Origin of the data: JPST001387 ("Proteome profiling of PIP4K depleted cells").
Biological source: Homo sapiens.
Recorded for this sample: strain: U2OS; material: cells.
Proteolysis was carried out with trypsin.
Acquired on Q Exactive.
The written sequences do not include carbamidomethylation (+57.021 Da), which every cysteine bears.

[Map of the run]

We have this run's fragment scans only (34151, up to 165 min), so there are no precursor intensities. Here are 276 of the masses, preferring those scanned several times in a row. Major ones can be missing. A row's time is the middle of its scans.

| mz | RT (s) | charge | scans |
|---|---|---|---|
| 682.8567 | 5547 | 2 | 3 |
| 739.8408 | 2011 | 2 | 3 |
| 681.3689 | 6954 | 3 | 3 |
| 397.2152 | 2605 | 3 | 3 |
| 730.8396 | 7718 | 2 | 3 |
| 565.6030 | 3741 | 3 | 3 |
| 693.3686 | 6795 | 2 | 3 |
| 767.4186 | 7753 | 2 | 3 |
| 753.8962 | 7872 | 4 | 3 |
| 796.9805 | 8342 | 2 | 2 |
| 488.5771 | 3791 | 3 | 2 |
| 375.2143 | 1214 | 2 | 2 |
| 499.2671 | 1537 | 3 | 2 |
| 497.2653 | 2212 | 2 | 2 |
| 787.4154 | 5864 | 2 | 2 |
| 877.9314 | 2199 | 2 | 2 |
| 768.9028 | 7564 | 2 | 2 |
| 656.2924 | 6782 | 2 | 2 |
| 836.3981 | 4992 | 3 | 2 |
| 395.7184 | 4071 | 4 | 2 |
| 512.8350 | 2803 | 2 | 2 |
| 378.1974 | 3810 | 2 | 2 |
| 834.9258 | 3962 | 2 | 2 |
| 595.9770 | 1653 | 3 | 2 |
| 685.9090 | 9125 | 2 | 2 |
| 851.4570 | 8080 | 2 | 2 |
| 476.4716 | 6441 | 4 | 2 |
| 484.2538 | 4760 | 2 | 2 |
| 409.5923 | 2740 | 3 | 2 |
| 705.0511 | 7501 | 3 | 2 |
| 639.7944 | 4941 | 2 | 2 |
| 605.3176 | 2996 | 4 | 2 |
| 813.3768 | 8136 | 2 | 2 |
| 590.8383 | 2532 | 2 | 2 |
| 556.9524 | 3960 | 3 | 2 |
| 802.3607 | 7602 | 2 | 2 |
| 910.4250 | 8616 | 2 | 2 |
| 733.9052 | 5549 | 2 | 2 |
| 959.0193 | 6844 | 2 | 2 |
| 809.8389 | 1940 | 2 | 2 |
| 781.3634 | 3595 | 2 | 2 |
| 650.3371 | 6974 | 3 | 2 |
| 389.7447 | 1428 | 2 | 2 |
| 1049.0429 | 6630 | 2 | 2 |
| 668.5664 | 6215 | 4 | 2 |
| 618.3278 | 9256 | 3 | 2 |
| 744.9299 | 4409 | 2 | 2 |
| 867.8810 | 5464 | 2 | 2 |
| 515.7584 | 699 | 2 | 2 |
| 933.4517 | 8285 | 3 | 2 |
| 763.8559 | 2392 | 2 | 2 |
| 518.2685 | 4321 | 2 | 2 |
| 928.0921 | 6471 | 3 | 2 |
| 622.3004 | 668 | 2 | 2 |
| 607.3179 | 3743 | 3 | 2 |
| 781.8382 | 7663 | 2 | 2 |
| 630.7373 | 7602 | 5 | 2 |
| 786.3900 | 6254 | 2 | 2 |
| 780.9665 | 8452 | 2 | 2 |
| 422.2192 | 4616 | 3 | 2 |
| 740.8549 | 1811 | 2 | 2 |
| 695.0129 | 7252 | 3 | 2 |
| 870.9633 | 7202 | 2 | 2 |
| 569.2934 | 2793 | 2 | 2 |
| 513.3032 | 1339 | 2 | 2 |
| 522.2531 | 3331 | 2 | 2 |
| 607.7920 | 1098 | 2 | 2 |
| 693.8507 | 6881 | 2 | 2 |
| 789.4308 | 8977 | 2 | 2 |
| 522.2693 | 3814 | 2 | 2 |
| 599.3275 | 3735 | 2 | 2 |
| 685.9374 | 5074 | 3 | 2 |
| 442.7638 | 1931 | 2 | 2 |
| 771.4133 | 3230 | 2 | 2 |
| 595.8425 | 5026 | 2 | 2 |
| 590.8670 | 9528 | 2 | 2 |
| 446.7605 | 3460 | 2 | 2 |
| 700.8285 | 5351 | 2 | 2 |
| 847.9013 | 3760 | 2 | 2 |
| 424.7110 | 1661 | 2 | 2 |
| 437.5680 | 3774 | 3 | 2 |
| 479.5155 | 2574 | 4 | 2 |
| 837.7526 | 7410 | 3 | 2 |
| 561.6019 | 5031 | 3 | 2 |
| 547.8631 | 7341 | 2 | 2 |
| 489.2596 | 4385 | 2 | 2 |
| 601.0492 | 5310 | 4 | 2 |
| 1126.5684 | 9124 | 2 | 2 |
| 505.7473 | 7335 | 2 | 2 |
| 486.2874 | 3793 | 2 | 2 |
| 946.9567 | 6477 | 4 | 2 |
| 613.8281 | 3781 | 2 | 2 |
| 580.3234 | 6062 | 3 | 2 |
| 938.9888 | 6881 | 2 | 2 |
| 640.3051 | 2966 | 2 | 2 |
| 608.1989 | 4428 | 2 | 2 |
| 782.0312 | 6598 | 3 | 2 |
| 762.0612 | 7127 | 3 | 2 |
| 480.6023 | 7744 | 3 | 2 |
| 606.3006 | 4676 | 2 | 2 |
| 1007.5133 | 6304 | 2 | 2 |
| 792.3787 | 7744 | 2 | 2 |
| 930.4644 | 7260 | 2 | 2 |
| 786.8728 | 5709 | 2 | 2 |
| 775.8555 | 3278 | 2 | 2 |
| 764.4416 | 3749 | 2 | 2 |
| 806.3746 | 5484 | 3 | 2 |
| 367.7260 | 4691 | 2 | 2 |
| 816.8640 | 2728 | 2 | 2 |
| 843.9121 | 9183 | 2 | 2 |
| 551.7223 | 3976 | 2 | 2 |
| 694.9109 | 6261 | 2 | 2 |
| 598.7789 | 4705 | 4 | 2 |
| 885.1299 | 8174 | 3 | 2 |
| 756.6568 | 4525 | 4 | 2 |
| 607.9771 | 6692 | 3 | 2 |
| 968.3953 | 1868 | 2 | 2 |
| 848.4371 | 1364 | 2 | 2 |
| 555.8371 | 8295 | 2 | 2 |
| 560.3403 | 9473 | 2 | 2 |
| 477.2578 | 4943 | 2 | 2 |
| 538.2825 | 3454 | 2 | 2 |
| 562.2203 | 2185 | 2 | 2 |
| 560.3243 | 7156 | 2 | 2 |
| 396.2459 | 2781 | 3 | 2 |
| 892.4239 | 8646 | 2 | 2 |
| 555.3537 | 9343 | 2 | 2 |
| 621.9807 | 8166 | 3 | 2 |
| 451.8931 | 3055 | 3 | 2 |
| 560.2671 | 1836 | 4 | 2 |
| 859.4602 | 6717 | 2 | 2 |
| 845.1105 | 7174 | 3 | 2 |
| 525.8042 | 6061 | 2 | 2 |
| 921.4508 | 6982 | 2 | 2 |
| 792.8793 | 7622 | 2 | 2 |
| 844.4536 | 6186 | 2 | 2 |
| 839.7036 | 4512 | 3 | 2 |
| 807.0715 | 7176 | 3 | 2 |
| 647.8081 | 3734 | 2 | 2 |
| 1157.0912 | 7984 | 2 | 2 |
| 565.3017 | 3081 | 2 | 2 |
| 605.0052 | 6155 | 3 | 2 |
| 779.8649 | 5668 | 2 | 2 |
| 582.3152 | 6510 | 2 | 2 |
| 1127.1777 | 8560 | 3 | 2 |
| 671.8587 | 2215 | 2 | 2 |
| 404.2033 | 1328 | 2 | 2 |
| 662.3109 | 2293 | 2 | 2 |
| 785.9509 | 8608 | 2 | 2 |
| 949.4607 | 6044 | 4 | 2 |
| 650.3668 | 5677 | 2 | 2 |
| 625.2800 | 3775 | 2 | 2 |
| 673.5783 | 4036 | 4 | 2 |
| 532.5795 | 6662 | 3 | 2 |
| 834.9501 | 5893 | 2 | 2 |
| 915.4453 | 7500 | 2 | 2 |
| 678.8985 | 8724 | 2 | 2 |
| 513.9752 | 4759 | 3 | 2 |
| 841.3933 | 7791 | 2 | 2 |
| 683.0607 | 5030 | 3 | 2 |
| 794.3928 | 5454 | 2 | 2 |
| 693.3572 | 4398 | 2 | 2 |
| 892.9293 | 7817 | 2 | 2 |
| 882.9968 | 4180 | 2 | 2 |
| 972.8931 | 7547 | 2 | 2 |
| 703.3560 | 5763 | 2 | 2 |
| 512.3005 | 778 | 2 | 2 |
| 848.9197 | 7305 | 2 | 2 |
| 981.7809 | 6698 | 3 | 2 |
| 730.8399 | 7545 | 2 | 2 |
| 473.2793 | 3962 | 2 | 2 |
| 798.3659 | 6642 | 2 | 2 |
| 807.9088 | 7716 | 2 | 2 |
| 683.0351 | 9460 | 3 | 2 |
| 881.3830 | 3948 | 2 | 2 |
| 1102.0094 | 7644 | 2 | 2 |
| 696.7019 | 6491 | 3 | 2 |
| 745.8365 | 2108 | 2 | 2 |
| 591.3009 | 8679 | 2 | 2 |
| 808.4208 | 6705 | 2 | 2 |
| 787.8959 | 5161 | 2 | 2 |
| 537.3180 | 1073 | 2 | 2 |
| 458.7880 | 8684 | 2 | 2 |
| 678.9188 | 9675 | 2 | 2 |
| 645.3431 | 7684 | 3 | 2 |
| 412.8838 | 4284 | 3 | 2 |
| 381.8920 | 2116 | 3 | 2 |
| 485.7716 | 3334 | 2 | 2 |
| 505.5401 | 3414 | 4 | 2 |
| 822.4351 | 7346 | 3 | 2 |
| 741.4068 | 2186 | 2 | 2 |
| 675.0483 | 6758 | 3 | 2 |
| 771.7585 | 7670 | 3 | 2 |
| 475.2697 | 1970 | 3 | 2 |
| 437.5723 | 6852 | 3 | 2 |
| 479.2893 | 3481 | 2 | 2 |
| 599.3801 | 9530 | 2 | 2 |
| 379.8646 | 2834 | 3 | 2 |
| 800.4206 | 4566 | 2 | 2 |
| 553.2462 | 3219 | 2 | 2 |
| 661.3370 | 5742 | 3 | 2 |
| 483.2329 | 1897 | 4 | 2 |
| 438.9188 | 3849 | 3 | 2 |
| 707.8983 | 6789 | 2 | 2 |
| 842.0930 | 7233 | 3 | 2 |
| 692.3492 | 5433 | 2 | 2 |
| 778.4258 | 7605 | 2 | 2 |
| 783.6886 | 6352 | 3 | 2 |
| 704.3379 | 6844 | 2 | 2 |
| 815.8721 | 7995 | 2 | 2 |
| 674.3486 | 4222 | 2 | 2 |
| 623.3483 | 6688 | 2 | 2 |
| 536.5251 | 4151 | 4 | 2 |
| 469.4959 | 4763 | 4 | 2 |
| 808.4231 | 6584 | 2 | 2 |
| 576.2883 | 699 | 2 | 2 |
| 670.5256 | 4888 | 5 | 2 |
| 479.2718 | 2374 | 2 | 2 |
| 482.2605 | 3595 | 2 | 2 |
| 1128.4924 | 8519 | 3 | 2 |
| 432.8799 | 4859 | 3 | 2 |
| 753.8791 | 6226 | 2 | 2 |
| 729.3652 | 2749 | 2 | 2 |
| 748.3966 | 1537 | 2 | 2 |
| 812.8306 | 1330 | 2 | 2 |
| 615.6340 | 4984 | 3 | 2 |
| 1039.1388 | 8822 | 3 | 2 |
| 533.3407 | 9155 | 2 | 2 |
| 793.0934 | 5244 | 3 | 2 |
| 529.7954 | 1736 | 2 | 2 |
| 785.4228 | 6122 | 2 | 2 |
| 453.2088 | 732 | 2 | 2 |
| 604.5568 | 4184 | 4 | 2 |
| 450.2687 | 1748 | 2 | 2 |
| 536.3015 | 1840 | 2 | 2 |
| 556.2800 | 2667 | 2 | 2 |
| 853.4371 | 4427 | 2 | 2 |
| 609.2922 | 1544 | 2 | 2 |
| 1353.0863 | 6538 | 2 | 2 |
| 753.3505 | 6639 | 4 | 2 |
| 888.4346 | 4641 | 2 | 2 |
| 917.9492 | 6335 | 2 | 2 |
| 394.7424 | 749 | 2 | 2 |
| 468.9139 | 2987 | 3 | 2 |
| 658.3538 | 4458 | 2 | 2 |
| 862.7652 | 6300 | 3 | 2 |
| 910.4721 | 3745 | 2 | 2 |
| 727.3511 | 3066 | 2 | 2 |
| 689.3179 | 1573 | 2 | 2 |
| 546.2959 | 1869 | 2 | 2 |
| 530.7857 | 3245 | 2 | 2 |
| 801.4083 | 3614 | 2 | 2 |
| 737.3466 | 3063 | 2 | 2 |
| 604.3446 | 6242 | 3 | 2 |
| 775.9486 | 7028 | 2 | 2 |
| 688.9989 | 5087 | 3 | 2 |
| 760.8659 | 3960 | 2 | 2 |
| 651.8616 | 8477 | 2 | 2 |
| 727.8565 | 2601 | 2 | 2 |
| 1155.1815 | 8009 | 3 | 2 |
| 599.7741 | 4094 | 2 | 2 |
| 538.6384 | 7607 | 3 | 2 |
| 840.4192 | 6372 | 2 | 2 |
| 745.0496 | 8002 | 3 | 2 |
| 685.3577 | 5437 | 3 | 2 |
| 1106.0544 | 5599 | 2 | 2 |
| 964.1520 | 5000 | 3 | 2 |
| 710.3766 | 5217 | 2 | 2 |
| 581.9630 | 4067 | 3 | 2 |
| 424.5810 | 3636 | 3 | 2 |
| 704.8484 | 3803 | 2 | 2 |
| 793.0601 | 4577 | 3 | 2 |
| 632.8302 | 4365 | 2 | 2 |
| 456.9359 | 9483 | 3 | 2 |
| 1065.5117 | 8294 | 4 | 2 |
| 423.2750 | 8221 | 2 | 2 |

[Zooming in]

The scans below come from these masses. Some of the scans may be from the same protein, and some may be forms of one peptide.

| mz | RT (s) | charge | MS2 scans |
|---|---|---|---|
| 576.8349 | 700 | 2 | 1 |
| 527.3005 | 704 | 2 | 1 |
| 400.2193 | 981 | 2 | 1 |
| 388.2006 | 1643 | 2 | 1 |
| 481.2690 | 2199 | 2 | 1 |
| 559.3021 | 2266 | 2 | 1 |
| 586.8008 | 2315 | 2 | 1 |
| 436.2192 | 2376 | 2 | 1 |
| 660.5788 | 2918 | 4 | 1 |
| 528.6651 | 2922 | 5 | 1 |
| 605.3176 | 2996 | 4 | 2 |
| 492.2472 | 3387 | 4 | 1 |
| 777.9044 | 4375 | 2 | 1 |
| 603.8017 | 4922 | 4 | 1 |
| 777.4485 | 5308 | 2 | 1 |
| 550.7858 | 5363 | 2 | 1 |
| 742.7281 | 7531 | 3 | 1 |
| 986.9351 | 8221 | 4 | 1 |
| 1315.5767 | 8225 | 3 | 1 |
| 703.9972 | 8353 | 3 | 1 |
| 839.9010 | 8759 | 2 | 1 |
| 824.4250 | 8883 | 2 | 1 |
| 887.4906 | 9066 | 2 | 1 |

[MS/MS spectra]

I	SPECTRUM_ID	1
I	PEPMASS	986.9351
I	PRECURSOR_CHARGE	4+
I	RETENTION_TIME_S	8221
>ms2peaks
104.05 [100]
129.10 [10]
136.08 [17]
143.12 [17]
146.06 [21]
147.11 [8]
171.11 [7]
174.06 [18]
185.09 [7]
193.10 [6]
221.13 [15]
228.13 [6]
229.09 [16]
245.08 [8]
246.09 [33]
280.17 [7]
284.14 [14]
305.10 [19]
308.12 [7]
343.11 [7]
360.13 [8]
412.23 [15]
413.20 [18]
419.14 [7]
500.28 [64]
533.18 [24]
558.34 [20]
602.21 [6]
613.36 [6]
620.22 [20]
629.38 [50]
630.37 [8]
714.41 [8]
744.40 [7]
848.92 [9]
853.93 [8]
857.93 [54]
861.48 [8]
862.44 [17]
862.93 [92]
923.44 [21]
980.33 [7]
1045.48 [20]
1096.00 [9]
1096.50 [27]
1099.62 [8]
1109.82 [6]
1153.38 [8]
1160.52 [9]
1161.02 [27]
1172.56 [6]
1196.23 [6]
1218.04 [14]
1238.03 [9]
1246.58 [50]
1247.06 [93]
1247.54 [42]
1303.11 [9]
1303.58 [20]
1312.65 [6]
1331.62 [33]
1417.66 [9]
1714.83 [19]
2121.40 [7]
Top hit: [Acetyl]-MMNNSGYSDAGLGLGDETDEMPSTEKDLAEDAPWKK
Conf.: very strong, 99%
From: Filamin-C (FLNC, Q14315)
Peaks accounted for: 104.05 (immonium M); 129.10 (y_1-H2O); 136.08 (immonium Y); 143.12 (GL-CO internal); 146.06 (a_1); 147.11 (y_1); 171.11 (GL internal); 174.06 (b_1); 185.09 (PS internal); 228.13 (GLG internal); 229.09 (NN internal); 245.08 (DE internal); 246.09 (MN internal); 284.14 (PW internal); 305.10 (b_2); 308.12 (SGY internal); 360.13 (MNN internal); 412.23 (PWK internal); 419.14 (b_3); 533.18 (b_4); 558.34 (y_4); 602.21 (b_5-H2O); 620.22 (b_5); 629.38 (y_5); 744.40 (y_6); 848.92 (y_15-H2O^2); 857.93 (y_15^2); 923.44 (y_16^2); 1045.48 (y_18^2); 1096.00 (y_19^2); 1153.38 (b_11-NH3); 1160.52 (y_20^2); 1218.04 (y_21^2); 1238.03 (y_22-NH3^2); 1246.58 (y_22^2); 1303.11 (y_23^2); 1331.62 (y_24^2)

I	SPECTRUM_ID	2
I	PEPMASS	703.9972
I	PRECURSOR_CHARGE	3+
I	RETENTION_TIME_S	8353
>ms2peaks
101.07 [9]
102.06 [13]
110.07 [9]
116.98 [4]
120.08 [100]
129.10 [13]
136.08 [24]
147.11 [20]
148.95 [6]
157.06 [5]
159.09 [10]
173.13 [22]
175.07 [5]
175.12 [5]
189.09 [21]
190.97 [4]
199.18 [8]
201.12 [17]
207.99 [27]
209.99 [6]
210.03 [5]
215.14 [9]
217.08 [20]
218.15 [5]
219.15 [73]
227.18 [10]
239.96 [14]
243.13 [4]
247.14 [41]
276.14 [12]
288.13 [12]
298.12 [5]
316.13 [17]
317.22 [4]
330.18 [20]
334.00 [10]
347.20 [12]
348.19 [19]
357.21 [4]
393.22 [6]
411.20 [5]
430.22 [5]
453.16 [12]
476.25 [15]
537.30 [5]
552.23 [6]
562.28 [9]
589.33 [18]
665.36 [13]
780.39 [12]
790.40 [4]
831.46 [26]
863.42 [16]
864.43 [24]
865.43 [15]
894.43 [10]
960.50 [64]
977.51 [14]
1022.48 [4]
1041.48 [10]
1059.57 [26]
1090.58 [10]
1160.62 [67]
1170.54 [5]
Top hit: SSYDVFQLEFNDGAYNIK
Conf.: very strong, 99%
From: Fascin (FSCN1, Q16658)
Peaks accounted for: 101.07 (immonium Q); 102.06 (immonium E); 120.08 (immonium F); 129.10 (y_1-H2O); 136.08 (immonium Y); 147.11 (y_1); 157.06 (b_2-H2O); 175.07 (b_2); 357.21 (y_3-NH3); 453.16 (b_4); 537.30 (y_4); 552.23 (b_5); 665.36 (y_6); 780.39 (y_7); 894.43 (y_8); 1170.54 (y_10)

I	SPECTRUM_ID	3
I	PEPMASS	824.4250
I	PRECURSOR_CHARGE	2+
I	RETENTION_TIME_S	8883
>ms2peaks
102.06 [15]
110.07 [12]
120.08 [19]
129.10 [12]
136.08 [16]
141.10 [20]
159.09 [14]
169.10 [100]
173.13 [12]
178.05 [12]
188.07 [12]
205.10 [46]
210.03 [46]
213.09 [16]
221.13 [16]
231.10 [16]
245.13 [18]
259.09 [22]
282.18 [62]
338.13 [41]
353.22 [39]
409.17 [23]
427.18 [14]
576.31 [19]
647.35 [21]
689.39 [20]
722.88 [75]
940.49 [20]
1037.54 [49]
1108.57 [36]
Top hit: EEPAIAPIEHVLSGW
Conf.: strong, 90%
From: U3 small nucleolar RNA-associated protein 14 homolog A (UTP14A, Q9BVJ6)
Peaks accounted for: 102.06 (a_1); 110.07 (immonium H); 159.09 (immonium W); 205.10 (y_1); 231.10 (a_2); 259.09 (b_2); 282.18 (PAI internal); 338.13 (b_3-H2O); 353.22 (PAIA internal); 409.17 (b_4-H2O); 427.18 (b_4); 576.31 (PIEHV internal); 940.49 (y_8); 1037.54 (y_9); 1108.57 (y_10)

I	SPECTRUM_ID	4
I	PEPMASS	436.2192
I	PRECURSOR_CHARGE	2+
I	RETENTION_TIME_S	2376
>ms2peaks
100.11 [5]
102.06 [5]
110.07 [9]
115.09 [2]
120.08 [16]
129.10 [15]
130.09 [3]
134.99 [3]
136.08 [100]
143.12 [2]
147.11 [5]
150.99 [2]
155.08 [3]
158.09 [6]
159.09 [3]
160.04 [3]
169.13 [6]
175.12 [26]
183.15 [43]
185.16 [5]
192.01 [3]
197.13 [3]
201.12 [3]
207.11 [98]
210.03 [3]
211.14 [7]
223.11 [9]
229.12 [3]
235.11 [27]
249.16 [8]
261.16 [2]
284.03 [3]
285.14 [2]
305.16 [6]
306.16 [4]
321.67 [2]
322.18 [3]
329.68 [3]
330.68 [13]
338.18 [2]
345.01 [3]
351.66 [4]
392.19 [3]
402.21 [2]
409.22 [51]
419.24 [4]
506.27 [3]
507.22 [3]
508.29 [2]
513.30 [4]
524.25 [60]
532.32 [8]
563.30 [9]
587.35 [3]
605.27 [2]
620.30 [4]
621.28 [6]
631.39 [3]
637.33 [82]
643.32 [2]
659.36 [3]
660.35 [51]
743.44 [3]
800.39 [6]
Top hit: AYIDSFR
Conf.: very strong, 99%
From: Aspartate--tRNA ligase, cytoplasmic (DARS1, P14868)
Peaks accounted for: 120.08 (immonium F); 136.08 (immonium Y); 158.09 (y_1-NH3); 175.12 (y_1); 201.12 (ID-CO internal); 207.11 (a_2); 229.12 (ID internal); 235.11 (b_2); 305.16 (y_2-NH3); 322.18 (y_2); 392.19 (y_3-NH3); 409.22 (y_3); 507.22 (y_4-NH3); 524.25 (y_4); 620.30 (y_5-NH3); 637.33 (y_5); 800.39 (y_6)

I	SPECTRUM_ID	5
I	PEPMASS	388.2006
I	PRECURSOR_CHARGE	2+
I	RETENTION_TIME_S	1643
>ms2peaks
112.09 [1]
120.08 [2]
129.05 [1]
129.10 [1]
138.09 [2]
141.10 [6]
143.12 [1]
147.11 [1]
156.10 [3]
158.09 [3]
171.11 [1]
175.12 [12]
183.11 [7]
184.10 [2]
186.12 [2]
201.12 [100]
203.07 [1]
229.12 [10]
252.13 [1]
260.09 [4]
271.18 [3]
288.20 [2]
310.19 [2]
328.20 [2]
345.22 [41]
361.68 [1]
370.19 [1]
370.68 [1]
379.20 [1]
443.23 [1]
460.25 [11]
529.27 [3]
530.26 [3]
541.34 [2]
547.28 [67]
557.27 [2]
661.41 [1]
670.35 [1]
Top hit: DLSDGLR
Conf.: very strong, 99%
From: Filamin-C (FLNC, Q14315) (or a close relative)
Peaks accounted for: 112.09 (immonium R-NH3); 143.12 (GL-CO internal); 158.09 (y_1-NH3); 171.11 (GL internal); 175.12 (y_1); 201.12 (a_2); 203.07 (SD internal); 229.12 (b_2); 260.09 (SDG internal); 271.18 (y_2-NH3); 288.20 (y_2); 328.20 (y_3-NH3); 345.22 (y_3); 379.20 (prec-H2O^2); 443.23 (y_4-NH3); 460.25 (y_4); 529.27 (y_5-H2O); 530.26 (y_5-NH3); 547.28 (y_5)

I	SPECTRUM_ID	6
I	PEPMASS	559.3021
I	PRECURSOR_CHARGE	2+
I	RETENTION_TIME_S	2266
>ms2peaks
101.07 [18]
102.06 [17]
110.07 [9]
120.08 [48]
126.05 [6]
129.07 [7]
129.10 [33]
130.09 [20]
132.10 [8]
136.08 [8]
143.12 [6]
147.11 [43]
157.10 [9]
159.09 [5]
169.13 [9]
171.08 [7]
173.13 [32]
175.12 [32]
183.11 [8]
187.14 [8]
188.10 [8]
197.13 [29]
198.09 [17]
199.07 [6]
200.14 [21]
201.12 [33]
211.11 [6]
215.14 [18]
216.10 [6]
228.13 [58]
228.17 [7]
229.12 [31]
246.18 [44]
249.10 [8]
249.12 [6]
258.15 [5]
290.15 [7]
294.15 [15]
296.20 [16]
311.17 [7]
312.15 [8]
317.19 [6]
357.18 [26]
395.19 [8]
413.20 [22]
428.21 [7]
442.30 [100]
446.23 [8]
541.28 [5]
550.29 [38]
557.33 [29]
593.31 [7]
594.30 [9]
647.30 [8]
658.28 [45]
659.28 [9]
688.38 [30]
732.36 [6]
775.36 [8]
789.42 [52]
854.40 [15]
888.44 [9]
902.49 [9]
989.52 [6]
Top hit: QSLTMDPVVK
Conf.: very strong, 99%
From: Heat shock 70 kDa protein 4 (HSPA4, P34932)
Peaks accounted for: 101.07 (a_1); 129.10 (y_1-H2O); 130.09 (y_1-NH3); 147.11 (y_1); 169.13 (PV-CO internal); 173.13 (SL-CO internal); 183.11 (SL-H2O internal); 187.14 (LT-CO internal); 188.10 (a_2); 197.13 (PV internal); 198.09 (b_2-H2O); 199.07 (b_2-NH3); 201.12 (SL internal); 215.14 (LT internal); 216.10 (b_2); 228.17 (y_2-H2O); 246.18 (y_2); 296.20 (PVV internal); 311.17 (b_3-H2O); 312.15 (b_3-NH3); 413.20 (b_4-NH3); 442.30 (y_4); 550.29 (prec-H2O^2); 557.33 (y_5); 658.28 (b_6-H2O); 659.28 (b_6-NH3); 688.38 (y_6); 789.42 (y_7); 854.40 (b_8-H2O); 902.49 (y_8); 989.52 (y_9)

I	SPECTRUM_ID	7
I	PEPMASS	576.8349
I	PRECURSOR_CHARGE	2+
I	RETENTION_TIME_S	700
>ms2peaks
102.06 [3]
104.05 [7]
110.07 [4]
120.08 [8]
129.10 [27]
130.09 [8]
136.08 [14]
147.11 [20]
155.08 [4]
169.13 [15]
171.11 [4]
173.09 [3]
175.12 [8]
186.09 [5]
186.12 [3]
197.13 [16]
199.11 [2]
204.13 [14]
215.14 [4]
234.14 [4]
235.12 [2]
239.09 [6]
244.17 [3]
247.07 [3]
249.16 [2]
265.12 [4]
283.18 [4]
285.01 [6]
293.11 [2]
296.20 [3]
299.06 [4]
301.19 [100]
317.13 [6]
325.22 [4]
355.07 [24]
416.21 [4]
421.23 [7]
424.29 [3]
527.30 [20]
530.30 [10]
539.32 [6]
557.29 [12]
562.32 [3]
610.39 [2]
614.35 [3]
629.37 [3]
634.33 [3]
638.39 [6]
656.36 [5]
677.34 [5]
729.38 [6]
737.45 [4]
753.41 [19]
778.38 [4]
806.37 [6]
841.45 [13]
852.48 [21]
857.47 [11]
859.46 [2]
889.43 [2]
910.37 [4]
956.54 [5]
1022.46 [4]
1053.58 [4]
Top hit: VPVKDVVDPGK
Conf.: very strong, 99%
From: Filamin-C (FLNC, Q14315)
Peaks accounted for: 129.10 (y_1-H2O); 130.09 (y_1-NH3); 147.11 (y_1); 155.08 (PG internal); 169.13 (a_2); 186.12 (y_2-H2O); 197.13 (b_2); 204.13 (y_2); 283.18 (y_3-H2O); 296.20 (b_3); 301.19 (y_3); 325.22 (PVK internal); 416.21 (y_4); 424.29 (b_4); 527.30 (y_10^2); 539.32 (b_5); 610.39 (a_6); 614.35 (y_6); 638.39 (b_6); 729.38 (y_7); 737.45 (b_7); 852.48 (b_8); 857.47 (y_8); 956.54 (y_9)

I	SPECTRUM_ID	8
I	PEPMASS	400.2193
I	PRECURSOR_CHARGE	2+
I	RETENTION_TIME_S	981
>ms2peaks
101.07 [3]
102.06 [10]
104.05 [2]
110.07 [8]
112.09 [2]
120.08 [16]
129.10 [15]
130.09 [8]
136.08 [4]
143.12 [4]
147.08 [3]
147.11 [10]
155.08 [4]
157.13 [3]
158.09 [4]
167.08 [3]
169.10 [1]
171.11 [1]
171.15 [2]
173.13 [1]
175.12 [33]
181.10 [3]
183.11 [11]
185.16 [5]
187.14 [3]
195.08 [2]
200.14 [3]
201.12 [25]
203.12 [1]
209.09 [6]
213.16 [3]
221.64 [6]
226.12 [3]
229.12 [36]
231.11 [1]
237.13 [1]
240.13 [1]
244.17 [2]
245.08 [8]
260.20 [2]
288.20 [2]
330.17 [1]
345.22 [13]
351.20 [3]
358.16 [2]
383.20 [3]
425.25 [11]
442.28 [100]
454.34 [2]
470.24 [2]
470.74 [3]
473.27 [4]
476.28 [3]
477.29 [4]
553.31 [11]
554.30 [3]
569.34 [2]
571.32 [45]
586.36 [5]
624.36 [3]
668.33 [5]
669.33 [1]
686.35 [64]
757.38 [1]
Top hit: IDEPGLR
Conf.: very strong, 99%
From: Xaa-Pro dipeptidase (PEPD, P12955)
Peaks accounted for: 102.06 (immonium E); 112.09 (immonium R-NH3); 143.12 (GL-CO internal); 155.08 (PG internal); 158.09 (y_1-NH3); 171.11 (GL internal); 175.12 (y_1); 201.12 (a_2); 221.64 (y_4^2); 229.12 (b_2); 245.08 (DE internal); 288.20 (y_2); 330.17 (a_3); 345.22 (y_3); 358.16 (b_3); 425.25 (y_4-NH3); 442.28 (y_4); 553.31 (y_5-H2O); 571.32 (y_5); 668.33 (y_6-H2O); 669.33 (y_6-NH3); 686.35 (y_6)

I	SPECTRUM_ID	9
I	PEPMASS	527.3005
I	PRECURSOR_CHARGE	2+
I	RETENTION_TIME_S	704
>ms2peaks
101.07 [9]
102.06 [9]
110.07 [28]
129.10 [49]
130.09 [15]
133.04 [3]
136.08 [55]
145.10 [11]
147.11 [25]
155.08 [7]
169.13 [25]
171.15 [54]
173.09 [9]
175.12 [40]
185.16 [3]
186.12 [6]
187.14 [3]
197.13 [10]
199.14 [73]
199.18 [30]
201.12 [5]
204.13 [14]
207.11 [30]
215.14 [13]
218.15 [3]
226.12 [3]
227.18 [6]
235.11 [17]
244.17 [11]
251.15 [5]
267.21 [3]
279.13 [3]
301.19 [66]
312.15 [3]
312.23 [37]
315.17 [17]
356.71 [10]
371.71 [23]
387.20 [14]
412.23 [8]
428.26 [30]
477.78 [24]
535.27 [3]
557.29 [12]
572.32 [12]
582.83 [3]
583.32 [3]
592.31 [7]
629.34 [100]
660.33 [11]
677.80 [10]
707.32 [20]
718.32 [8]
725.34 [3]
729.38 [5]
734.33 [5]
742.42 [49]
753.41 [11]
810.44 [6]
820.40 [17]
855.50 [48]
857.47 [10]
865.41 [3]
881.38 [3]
Relative to scan 7, the neutral mass is about 99.07 Da lighter. Recurring here: scan 7's y_1, y_2, y_3, y_7 and y_8. Shifted by that mass: scan 7's b_3 to 197.13 (b_2 here), b_8 to 753.41 (b_7 here).
Top hit: PVKDVVDPGK
Conf.: very strong, 98%
From: Filamin-C (FLNC, Q14315)
Peaks accounted for: 129.10 (y_1-H2O); 130.09 (y_1-NH3); 147.11 (y_1); 169.13 (a_2); 186.12 (y_2-H2O); 197.13 (b_2); 204.13 (y_2); 301.19 (y_3); 729.38 (y_7); 753.41 (b_7); 857.47 (y_8)

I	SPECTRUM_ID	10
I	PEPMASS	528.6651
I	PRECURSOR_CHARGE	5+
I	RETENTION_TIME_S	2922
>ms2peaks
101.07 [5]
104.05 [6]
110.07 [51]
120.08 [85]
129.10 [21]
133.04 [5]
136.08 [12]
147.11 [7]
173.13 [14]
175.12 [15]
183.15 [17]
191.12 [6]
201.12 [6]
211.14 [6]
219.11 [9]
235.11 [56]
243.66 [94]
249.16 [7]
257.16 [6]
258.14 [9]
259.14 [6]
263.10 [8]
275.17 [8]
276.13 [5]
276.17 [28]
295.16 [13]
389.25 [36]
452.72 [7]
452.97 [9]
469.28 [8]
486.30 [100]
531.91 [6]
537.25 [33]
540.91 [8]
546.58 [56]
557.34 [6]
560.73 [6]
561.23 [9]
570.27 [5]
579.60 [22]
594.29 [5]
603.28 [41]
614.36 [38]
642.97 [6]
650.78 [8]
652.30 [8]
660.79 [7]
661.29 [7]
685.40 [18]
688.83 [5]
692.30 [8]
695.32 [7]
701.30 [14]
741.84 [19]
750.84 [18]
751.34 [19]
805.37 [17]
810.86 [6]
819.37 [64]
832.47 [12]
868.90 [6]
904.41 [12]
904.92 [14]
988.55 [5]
Top hit: CTYRPAMEGPHTVHVAFAGAPITR
Conf.: very strong, 99%
From: Filamin-C (FLNC, Q14315)
Peaks accounted for: 104.05 (immonium M); 110.07 (immonium H); 120.08 (immonium F); 133.04 (a_1); 136.08 (immonium Y); 173.13 (TV-CO internal); 175.12 (y_1); 183.15 (PI-CO internal); 191.12 (AF-CO internal); 201.12 (TV internal); 211.14 (PI internal); 219.11 (AF internal); 243.66 (y_4^2); 259.14 (y_2-NH3); 276.13 (FAG internal); 276.17 (y_2); 389.25 (y_3); 469.28 (y_4-NH3); 486.30 (y_4); 546.58 (b_14^3); 557.34 (y_5); 579.60 (b_15^3); 603.28 (b_16^3); 614.36 (y_6); 650.78 (b_11^2); 652.30 (b_17^3); 685.40 (y_7); 692.30 (b_12-H2O^2); 701.30 (b_12^2); 741.84 (b_13-H2O^2); 750.84 (b_13^2); 751.34 (b_13^2 iso1); 810.86 (b_14-NH3^2); 819.37 (b_14^2); 832.47 (y_8); 868.90 (b_15^2); 904.41 (b_16^2); 904.92 (b_16^2 iso1)

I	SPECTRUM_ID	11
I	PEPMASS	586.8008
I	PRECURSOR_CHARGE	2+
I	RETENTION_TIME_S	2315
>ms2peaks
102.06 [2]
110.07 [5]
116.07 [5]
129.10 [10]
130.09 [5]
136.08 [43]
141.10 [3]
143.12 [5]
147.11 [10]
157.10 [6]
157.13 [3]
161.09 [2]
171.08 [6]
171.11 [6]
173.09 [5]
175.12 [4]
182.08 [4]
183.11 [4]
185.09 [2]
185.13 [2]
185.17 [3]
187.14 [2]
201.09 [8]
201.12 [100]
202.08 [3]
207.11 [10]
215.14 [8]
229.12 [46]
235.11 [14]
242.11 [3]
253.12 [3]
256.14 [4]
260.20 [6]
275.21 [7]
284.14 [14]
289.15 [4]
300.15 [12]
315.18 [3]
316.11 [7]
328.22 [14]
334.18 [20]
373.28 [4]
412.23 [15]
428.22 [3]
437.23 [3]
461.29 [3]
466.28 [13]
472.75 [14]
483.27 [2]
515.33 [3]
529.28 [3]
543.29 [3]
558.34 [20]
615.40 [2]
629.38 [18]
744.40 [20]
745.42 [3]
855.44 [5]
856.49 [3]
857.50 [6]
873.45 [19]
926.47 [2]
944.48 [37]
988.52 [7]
Against scan 1, this peptide measures about 2772.12 Da lighter. Shared peaks include scan 1's y_1, y_4, y_5 and y_6.
Top hit: DLAEDAPWKK
Conf.: very strong, 99%
From: Filamin-C (FLNC, Q14315) (or a close relative)
Peaks accounted for: 102.06 (immonium E); 129.10 (y_1-H2O); 130.09 (y_1-NH3); 147.11 (y_1); 157.13 (LA-CO internal); 173.09 (AE-CO internal); 185.13 (LA internal); 201.09 (AE internal); 201.12 (a_2); 229.12 (b_2); 256.14 (PW-CO internal); 275.21 (y_2); 284.14 (PW internal); 300.15 (b_3); 316.11 (AED internal); 412.23 (PWK internal); 428.22 (y_7-H2O^2); 437.23 (y_7^2); 461.29 (y_3); 472.75 (y_8^2); 483.27 (APWK internal); 529.28 (y_9^2); 558.34 (y_4); 629.38 (y_5); 744.40 (y_6); 855.44 (y_7-H2O); 873.45 (y_7); 926.47 (y_8-H2O); 944.48 (y_8)

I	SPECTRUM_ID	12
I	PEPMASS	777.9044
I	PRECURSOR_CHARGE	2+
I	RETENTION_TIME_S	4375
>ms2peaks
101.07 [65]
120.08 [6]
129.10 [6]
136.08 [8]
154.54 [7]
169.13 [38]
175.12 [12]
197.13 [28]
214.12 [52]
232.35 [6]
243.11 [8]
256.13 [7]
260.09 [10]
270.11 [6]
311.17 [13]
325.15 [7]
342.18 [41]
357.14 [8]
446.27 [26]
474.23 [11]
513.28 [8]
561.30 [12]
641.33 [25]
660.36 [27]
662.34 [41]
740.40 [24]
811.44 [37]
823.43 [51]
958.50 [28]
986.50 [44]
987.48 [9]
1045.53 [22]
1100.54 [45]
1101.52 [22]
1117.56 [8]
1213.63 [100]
Top hit: VNQPASFAVQLN[Ammonia-loss]GAR
Conf.: moderate, 65%
Lower-ranked matches: VNQPASFAVQ[Ammonia-loss]LNGAR, very weak, 5%
Same sequence; the site is what is uncertain.
From: Filamin-C (FLNC, Q14315), if the peptide is right
Fragments explained for the leading candidate: 101.07 (immonium Q); 120.08 (immonium F); 175.12 (y_1); 214.12 (b_2); 243.11 (NQ internal); 256.13 (PAS internal); 325.15 (b_3-NH3); 342.18 (b_3); 474.23 (PASFA internal); 513.28 (y_5); 641.33 (y_6); 662.34 (y_13-H2O^2); 740.40 (y_7); 811.44 (y_8); 958.50 (y_9); 1045.53 (y_10); 1213.63 (y_12)

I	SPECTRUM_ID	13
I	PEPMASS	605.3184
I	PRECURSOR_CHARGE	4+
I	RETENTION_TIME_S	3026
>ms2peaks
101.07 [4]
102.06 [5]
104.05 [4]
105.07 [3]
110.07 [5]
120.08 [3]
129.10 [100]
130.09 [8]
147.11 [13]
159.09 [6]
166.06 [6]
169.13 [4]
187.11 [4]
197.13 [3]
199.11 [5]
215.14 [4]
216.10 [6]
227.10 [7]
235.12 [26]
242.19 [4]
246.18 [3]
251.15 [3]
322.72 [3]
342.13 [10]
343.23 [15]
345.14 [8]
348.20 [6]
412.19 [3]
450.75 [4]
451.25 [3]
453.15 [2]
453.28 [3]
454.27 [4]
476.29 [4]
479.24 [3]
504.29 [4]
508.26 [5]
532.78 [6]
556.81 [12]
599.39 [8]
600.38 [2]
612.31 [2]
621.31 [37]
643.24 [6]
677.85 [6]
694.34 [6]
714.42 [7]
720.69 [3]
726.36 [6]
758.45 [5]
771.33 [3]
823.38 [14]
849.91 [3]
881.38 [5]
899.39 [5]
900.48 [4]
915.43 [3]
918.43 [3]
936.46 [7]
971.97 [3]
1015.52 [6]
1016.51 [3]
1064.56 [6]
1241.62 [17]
Top hit: IKPHLMSQELPEDWDKQPVK
Conf.: very strong, 99%
From: Protein disulfide-isomerase (P4HB, P07237)
Peaks accounted for: 101.07 (immonium Q); 102.06 (immonium E); 104.05 (immonium M); 110.07 (immonium H); 129.10 (y_1-H2O); 130.09 (y_1-NH3); 147.11 (y_1); 159.09 (immonium W); 197.13 (b_5^3); 242.19 (b_2); 246.18 (y_2); 342.13 (PED internal); 343.23 (y_3); 345.14 (SQE internal); 348.20 (PHL internal); 450.75 (y_7^2); 453.28 (y_4-H2O); 454.27 (y_4-NH3); 476.29 (b_4); 479.24 (PHLM internal); 508.26 (y_8^2); 532.78 (b_9^2); 599.39 (y_5); 612.31 (y_10-H2O^2); 621.31 (y_10^2); 643.24 (PEDWD internal); 677.85 (y_11^2); 714.42 (y_6); 726.36 (y_18^3); 771.33 (PEDWDK internal); 849.91 (y_14^2); 900.48 (y_7); 915.43 (y_15^2); 971.97 (y_16^2); 1015.52 (y_8); 1064.56 (b_9); 1241.62 (y_10)

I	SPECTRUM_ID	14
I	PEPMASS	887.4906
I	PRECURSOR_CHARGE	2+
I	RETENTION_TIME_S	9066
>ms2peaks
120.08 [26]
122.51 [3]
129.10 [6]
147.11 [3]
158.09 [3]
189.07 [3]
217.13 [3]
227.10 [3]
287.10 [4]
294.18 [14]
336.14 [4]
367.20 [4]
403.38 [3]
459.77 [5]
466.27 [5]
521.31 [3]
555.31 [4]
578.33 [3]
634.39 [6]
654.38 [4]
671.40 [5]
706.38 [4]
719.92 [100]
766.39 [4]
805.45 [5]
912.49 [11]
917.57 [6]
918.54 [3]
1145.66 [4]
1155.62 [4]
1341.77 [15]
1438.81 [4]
Top hit: MGFPPGAAQALVLQVFK
Conf.: very strong, 99%
From: NudC domain-containing protein 3 (NUDCD3, Q8IVD9)
Peaks accounted for: 120.08 (immonium F); 129.10 (y_1-H2O); 147.11 (y_1); 189.07 (b_2); 294.18 (y_2); 336.14 (b_3); 521.31 (y_4); 634.39 (y_5); 671.40 (y_13^2); 719.92 (y_14^2); 917.57 (y_8); 1341.77 (y_13)

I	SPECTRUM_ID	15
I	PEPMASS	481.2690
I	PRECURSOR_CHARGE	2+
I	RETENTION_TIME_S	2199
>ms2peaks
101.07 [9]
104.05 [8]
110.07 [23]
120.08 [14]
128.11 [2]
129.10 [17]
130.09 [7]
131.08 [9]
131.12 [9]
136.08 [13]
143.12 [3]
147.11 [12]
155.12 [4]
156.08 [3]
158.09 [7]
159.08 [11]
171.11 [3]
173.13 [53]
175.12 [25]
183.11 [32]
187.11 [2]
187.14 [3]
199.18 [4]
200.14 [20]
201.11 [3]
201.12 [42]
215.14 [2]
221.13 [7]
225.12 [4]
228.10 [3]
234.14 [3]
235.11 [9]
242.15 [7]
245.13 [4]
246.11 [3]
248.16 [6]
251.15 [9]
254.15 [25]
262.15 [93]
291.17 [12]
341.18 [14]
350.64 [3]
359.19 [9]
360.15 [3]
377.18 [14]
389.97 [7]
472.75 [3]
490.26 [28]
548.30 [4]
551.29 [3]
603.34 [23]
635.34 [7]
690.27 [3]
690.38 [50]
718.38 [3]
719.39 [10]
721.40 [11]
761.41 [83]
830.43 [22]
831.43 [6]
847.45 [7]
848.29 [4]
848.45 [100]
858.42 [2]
Top hit: ISASLLDSR
Conf.: very strong, 99%
From: ER membrane protein complex subunit 8 (EMC8, O43402)
Peaks accounted for: 131.08 (SA-CO internal); 158.09 (y_1-NH3); 159.08 (SA internal); 173.13 (a_2); 175.12 (y_1); 183.11 (b_2-H2O); 201.12 (b_2); 228.10 (SAS-H2O internal); 245.13 (y_2-NH3); 246.11 (SAS internal); 254.15 (b_3-H2O); 262.15 (y_2); 341.18 (b_4-H2O); 359.19 (b_4); 360.15 (y_3-NH3); 377.18 (y_3); 490.26 (y_4); 603.34 (y_5); 690.38 (y_6); 761.41 (y_7); 830.43 (y_8-H2O); 831.43 (y_8-NH3); 848.45 (y_8)

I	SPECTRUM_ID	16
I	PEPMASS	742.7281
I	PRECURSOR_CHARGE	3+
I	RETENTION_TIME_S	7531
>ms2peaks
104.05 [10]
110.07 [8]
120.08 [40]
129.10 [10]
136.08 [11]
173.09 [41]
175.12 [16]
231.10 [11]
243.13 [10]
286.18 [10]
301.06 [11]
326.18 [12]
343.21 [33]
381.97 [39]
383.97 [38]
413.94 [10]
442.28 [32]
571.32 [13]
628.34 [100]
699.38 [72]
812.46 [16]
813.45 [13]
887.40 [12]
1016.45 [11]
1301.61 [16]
Top hit: TALPTSGSSAGELELLAGEVPAR
Conf.: strong, 90%
From: Epsin-1 (EPN1, Q9Y6I3)
Peaks accounted for: 173.09 (b_2); 175.12 (y_1); 243.13 (EL internal); 286.18 (b_3); 326.18 (y_3-NH3); 343.21 (y_3); 442.28 (y_4); 571.32 (b_6); 628.34 (b_7); 699.38 (y_7); 812.46 (y_8); 1301.61 (b_14)

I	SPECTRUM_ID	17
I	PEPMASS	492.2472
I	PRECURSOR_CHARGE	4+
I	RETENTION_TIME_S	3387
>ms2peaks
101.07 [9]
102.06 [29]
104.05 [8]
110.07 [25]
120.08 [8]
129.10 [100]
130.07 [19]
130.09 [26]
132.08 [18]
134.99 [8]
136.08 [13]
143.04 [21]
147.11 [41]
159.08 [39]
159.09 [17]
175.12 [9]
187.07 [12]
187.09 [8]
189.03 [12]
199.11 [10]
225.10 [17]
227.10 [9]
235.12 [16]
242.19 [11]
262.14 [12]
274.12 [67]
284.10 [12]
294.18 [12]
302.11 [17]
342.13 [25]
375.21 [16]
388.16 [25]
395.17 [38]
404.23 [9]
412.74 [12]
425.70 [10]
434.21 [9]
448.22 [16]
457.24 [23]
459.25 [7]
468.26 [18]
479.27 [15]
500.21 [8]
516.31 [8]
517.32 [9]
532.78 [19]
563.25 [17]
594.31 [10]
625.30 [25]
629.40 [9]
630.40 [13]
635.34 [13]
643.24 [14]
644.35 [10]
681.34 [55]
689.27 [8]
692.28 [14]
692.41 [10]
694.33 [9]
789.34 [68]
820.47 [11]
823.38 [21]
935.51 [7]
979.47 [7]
Against scan 13, this peptide measures about 452.28 Da lighter. Shared peaks include that scan's b_2, b_9^2 and y_1. Moved by the same mass, divided by the ion's charge: that scan's y_6 to 262.14 (y_2 here), y_8 to 563.25 (y_4 here), y_10 to 789.34 (y_6 here), y_10^2 to 395.17 (y_6^2 here).
Top hit: IKPHLMSQELPEDWDK
Conf.: very strong, 99%
From: Protein disulfide-isomerase (P4HB, P07237)
Peaks accounted for: 101.07 (immonium Q); 102.06 (immonium E); 104.05 (immonium M); 110.07 (immonium H); 129.10 (y_1-H2O); 130.09 (y_1-NH3); 147.11 (y_1); 159.09 (immonium W); 242.19 (b_2); 262.14 (y_2); 342.13 (PED internal); 395.17 (y_6^2); 404.23 (b_7^2); 448.22 (y_3); 459.25 (b_8-H2O^2); 468.26 (b_8^2); 532.78 (b_9^2); 563.25 (y_4); 643.24 (PEDWD internal); 692.28 (y_5); 694.33 (PHLMSQ internal); 789.34 (y_6); 935.51 (b_8)
Looks chimeric with: DWSHYFK, 2+, precursor 491.72. Ions: 294.18 (y_2); 302.11 (b_2); 457.24 (y_3); 594.31 (y_4); 681.34 (y_5); 689.27 (b_5)

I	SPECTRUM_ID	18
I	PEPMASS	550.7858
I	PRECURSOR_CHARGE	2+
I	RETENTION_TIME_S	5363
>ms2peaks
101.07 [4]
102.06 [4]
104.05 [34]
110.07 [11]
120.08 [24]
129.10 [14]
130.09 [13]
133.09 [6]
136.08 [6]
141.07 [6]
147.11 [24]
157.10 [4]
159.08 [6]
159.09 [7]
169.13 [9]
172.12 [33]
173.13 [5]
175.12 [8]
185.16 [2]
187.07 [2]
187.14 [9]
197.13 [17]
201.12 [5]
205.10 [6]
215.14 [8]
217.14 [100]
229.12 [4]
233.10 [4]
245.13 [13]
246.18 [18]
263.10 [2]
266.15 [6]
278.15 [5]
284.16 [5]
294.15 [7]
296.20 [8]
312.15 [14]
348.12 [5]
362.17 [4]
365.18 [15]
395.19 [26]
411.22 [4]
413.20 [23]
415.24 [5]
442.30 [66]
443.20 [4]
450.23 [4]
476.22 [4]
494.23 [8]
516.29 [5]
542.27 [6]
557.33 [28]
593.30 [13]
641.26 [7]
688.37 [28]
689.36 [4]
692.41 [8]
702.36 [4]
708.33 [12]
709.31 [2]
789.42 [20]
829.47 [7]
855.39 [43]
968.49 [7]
Relative to scan 6, this peptide measures about 17.03 Da lighter. Recurring here: scan 6's y_1, y_2, y_4, y_5, y_6 and y_7.
Top hit: [Gln->pyro-Glu]-QSLTMDPVVK
Conf.: very strong, 99%
From: Heat shock 70 kDa protein 4 (HSPA4, P34932)
Peaks accounted for: 101.07 (immonium Q); 104.05 (immonium M); 129.10 (y_1-H2O); 130.09 (y_1-NH3); 147.11 (y_1); 169.13 (PV-CO internal); 173.13 (SL-CO internal); 187.14 (LT-CO internal); 197.13 (PV internal); 201.12 (SL internal); 205.10 (TM-CO internal); 215.14 (LT internal); 233.10 (TM internal); 246.18 (y_2); 284.16 (a_3); 294.15 (b_3-H2O); 296.20 (PVV internal); 312.15 (b_3); 348.12 (TMD internal); 395.19 (b_4-H2O); 411.22 (DPVV internal); 413.20 (b_4); 442.30 (y_4); 443.20 (MDPV internal); 557.33 (y_5); 641.26 (b_6-H2O); 688.37 (y_6); 789.42 (y_7); 855.39 (b_8)
Looks chimeric with: MIFDVESMK, 2+, precursor 550.26. Ions: 245.13 (b_2); 278.15 (y_2); 365.18 (y_3); 494.23 (y_4); 593.30 (y_5); 708.33 (y_6)

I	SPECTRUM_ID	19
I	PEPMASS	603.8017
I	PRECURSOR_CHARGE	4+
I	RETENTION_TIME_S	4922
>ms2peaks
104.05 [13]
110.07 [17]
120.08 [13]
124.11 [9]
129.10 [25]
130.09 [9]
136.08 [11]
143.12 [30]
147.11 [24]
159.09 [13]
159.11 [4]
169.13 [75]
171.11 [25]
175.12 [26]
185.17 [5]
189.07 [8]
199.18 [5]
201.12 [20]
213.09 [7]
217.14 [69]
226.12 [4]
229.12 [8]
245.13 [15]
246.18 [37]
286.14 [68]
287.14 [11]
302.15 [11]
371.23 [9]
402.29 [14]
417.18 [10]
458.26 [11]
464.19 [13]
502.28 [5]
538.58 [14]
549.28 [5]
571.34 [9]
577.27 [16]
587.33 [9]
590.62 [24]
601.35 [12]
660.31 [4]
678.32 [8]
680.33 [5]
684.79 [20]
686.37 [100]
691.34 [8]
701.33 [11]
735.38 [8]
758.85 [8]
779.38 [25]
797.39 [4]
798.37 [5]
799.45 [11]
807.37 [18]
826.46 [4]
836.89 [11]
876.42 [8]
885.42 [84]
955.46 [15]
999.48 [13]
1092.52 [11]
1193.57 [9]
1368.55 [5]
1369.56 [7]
Top hit: IMGLDLPDGGHLTHGYMSDVKR
Conf.: very strong, 99%
From: Serine hydroxymethyltransferase, mitochondrial (SHMT2, P34897)
Peaks accounted for: 104.05 (immonium M); 110.07 (immonium H); 136.08 (immonium Y); 175.12 (y_1); 217.14 (a_2); 245.13 (b_2); 286.14 (GLD internal); 302.15 (b_3); 402.29 (y_3); 417.18 (MGLD internal); 464.19 (PDGGH internal); 577.27 (PDGGHL internal); 590.62 (y_16^3); 735.38 (y_6); 779.38 (y_14^2); 836.89 (y_15^2); 876.42 (y_16-H2O^2); 885.42 (y_16^2); 955.46 (y_8); 999.48 (y_18^2); 1092.52 (y_9); 1193.57 (y_10)

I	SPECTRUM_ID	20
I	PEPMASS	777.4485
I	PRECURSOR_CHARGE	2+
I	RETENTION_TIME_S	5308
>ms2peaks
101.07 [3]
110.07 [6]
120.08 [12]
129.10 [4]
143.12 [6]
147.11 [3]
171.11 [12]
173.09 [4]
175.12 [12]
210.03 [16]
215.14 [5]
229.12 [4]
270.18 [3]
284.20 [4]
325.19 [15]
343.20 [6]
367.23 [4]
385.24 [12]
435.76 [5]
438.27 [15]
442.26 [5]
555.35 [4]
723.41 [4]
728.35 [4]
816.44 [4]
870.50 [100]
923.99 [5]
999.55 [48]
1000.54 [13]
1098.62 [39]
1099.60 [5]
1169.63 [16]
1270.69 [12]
Top hit: GIITAVEPSTPTVLR
Conf.: very strong, 99%
From: Nuclear receptor corepressor 2 (NCOR2, Q9Y618)
Peaks accounted for: 143.12 (a_2); 171.11 (b_2); 173.09 (TA internal); 175.12 (y_1); 215.14 (IT internal); 229.12 (VE internal); 284.20 (b_3); 367.23 (b_4-H2O); 385.24 (b_4); 435.76 (y_8^2); 438.27 (b_5-H2O); 555.35 (b_6); 870.50 (y_8); 999.55 (y_9); 1098.62 (y_10); 1270.69 (y_12)

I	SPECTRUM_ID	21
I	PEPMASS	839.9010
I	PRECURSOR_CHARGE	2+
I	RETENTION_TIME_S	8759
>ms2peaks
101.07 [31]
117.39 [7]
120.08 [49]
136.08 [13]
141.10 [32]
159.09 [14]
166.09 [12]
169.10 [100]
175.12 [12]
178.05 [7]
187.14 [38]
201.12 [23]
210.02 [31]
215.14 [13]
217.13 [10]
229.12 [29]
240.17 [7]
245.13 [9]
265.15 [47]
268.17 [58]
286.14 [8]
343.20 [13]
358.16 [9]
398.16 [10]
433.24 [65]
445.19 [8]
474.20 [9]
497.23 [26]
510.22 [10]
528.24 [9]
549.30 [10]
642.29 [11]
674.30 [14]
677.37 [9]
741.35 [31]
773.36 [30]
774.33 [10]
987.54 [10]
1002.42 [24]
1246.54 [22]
Top hit: VEESTQVGGDPFPAVF
Conf.: very strong, 99%
From: Filamin-C (FLNC, Q14315)
Peaks accounted for: 101.07 (immonium Q); 120.08 (immonium F); 166.09 (y_1); 201.12 (a_2); 229.12 (b_2); 265.15 (y_2); 268.17 (PAV internal); 358.16 (b_3); 433.24 (y_4); 445.19 (b_4); 528.24 (b_5-H2O); 674.30 (b_6); 677.37 (y_6); 773.36 (b_7)

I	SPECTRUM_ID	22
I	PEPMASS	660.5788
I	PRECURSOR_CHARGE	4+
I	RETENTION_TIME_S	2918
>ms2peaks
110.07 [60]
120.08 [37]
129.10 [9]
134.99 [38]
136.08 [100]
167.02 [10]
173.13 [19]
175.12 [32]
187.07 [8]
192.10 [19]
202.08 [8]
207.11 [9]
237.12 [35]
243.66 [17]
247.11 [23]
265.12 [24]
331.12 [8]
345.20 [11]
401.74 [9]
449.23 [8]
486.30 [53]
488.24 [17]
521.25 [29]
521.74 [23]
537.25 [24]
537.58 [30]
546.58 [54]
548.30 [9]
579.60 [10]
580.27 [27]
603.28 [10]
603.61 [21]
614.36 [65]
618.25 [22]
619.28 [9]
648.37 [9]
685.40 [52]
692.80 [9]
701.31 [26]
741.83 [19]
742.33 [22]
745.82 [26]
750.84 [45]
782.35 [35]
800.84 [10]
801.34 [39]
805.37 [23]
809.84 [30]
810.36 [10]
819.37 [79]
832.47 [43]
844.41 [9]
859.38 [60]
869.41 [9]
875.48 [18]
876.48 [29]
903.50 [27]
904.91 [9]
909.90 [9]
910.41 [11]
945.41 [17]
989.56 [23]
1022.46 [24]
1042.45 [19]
Same neutral mass as scan 10, at another charge and at about the same time. Shared peaks include scan 10's b_15^3, b_16^3, y_1, y_4, y_4^2, y_6, y_7 and y_8.
Top hit: CTYRPAMEGPHTVHVAFAGAPITR
Conf.: strong, 90%
From: Filamin-C (FLNC, Q14315)
Peaks accounted for: 110.07 (immonium H); 120.08 (immonium F); 136.08 (immonium Y); 175.12 (y_1); 187.07 (EG internal); 237.12 (TY-CO internal); 243.66 (y_4^2); 247.11 (TY-H2O internal); 265.12 (TY internal); 486.30 (y_4); 546.58 (b_14^3); 579.60 (b_15^3); 603.28 (b_16^3); 603.61 (b_16^3 iso1); 614.36 (y_6); 685.40 (y_7); 692.80 (b_12-NH3^2); 701.31 (b_12^2); 741.83 (b_13-H2O^2); 742.33 (b_13-NH3^2); 750.84 (b_13^2); 810.36 (b_14-H2O^2); 819.37 (b_14^2); 832.47 (y_8); 903.50 (y_9)

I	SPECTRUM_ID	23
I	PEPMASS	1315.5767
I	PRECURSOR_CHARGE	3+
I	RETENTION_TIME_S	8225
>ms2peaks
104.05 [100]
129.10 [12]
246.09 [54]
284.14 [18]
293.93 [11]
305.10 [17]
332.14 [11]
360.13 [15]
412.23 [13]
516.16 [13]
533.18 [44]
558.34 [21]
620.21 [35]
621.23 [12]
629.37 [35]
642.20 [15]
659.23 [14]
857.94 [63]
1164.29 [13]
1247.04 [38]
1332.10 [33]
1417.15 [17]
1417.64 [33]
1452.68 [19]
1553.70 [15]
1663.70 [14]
The same neutral mass as scan 1, at another charge and at about the same time. Shared peaks include scan 1's b_2, b_4, b_5, y_4, y_5 and y_15^2.
Top hit: [Acetyl]-MMNNSGYSDAGLGLGDETDEMPSTEKDLAEDAPWKK
Conf.: weak, 60%
From: Filamin-C (FLNC, Q14315), if the peptide is right
Peaks accounted for: 104.05 (immonium M); 129.10 (y_1-H2O); 246.09 (MN internal); 284.14 (PW internal); 305.10 (b_2); 360.13 (MNN internal); 412.23 (PWK internal); 516.16 (b_4-NH3); 533.18 (b_4); 558.34 (y_4); 620.21 (b_5); 629.37 (y_5); 659.23 (b_6-H2O); 857.94 (y_15^2)

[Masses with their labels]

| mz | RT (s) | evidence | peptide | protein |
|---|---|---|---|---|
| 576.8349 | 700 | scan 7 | VPVKDVVDPGK | FLNC |
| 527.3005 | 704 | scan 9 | PVKDVVDPGK | FLNC |
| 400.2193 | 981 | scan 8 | IDEPGLR | PEPD |
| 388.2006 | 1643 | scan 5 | DLSDGLR | FLNC (or a close relative) |
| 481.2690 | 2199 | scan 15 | ISASLLDSR | EMC8 |
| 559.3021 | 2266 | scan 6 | QSLTMDPVVK | HSPA4 |
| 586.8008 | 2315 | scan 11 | DLAEDAPWKK | FLNC (or a close relative) |
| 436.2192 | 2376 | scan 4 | AYIDSFR | DARS1 |
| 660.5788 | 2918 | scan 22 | CTYRPAMEGPHTVHVAFAGAPITR | FLNC |
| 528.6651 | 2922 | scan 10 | CTYRPAMEGPHTVHVAFAGAPITR | FLNC |
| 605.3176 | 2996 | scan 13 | IKPHLMSQELPEDWDKQPVK | P4HB |
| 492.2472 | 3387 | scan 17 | IKPHLMSQELPEDWDK | P4HB |
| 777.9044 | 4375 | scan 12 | VNQPASFAVQLN[Ammonia-loss]GAR (uncertain) | FLNC, if the peptide is right |
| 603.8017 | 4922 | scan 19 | IMGLDLPDGGHLTHGYMSDVKR | SHMT2 |
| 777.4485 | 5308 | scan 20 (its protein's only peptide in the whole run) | GIITAVEPSTPTVLR | NCOR2 (rests on one peptide) |
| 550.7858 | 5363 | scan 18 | [Gln->pyro-Glu]-QSLTMDPVVK | HSPA4 |
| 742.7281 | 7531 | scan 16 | TALPTSGSSAGELELLAGEVPAR | EPN1 |
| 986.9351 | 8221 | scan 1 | [Acetyl]-MMNNSGYSDAGLGLGDETDEMPSTEKDLAEDAPWKK | FLNC |
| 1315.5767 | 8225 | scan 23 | [Acetyl]-MMNNSGYSDAGLGLGDETDEMPSTEKDLAEDAPWKK (uncertain) | FLNC, if the peptide is right |
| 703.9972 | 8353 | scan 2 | SSYDVFQLEFNDGAYNIK | FSCN1 |
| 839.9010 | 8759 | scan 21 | VEESTQVGGDPFPAVF | FLNC |
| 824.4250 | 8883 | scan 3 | EEPAIAPIEHVLSGW | UTP14A |
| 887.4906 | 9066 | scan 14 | MGFPPGAAQALVLQVFK | NUDCD3 |

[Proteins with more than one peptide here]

- Scans 1, 5, 7, 9, 10, 11, 21 and 22: 7 peptides of Filamin-C (FLNC, Q14315). These scans cover residues 1-36, 63-69, 438-461, 1435-1445 and 2207-2222 of its 2725 residues. 2 of the peptides could also come from a close relative. Scans 12 and 23 may belong here too.
- Scans 13 and 17: 2 peptides of Protein disulfide-isomerase (P4HB, P07237). These scans cover residues 351-370 of its 508 residues.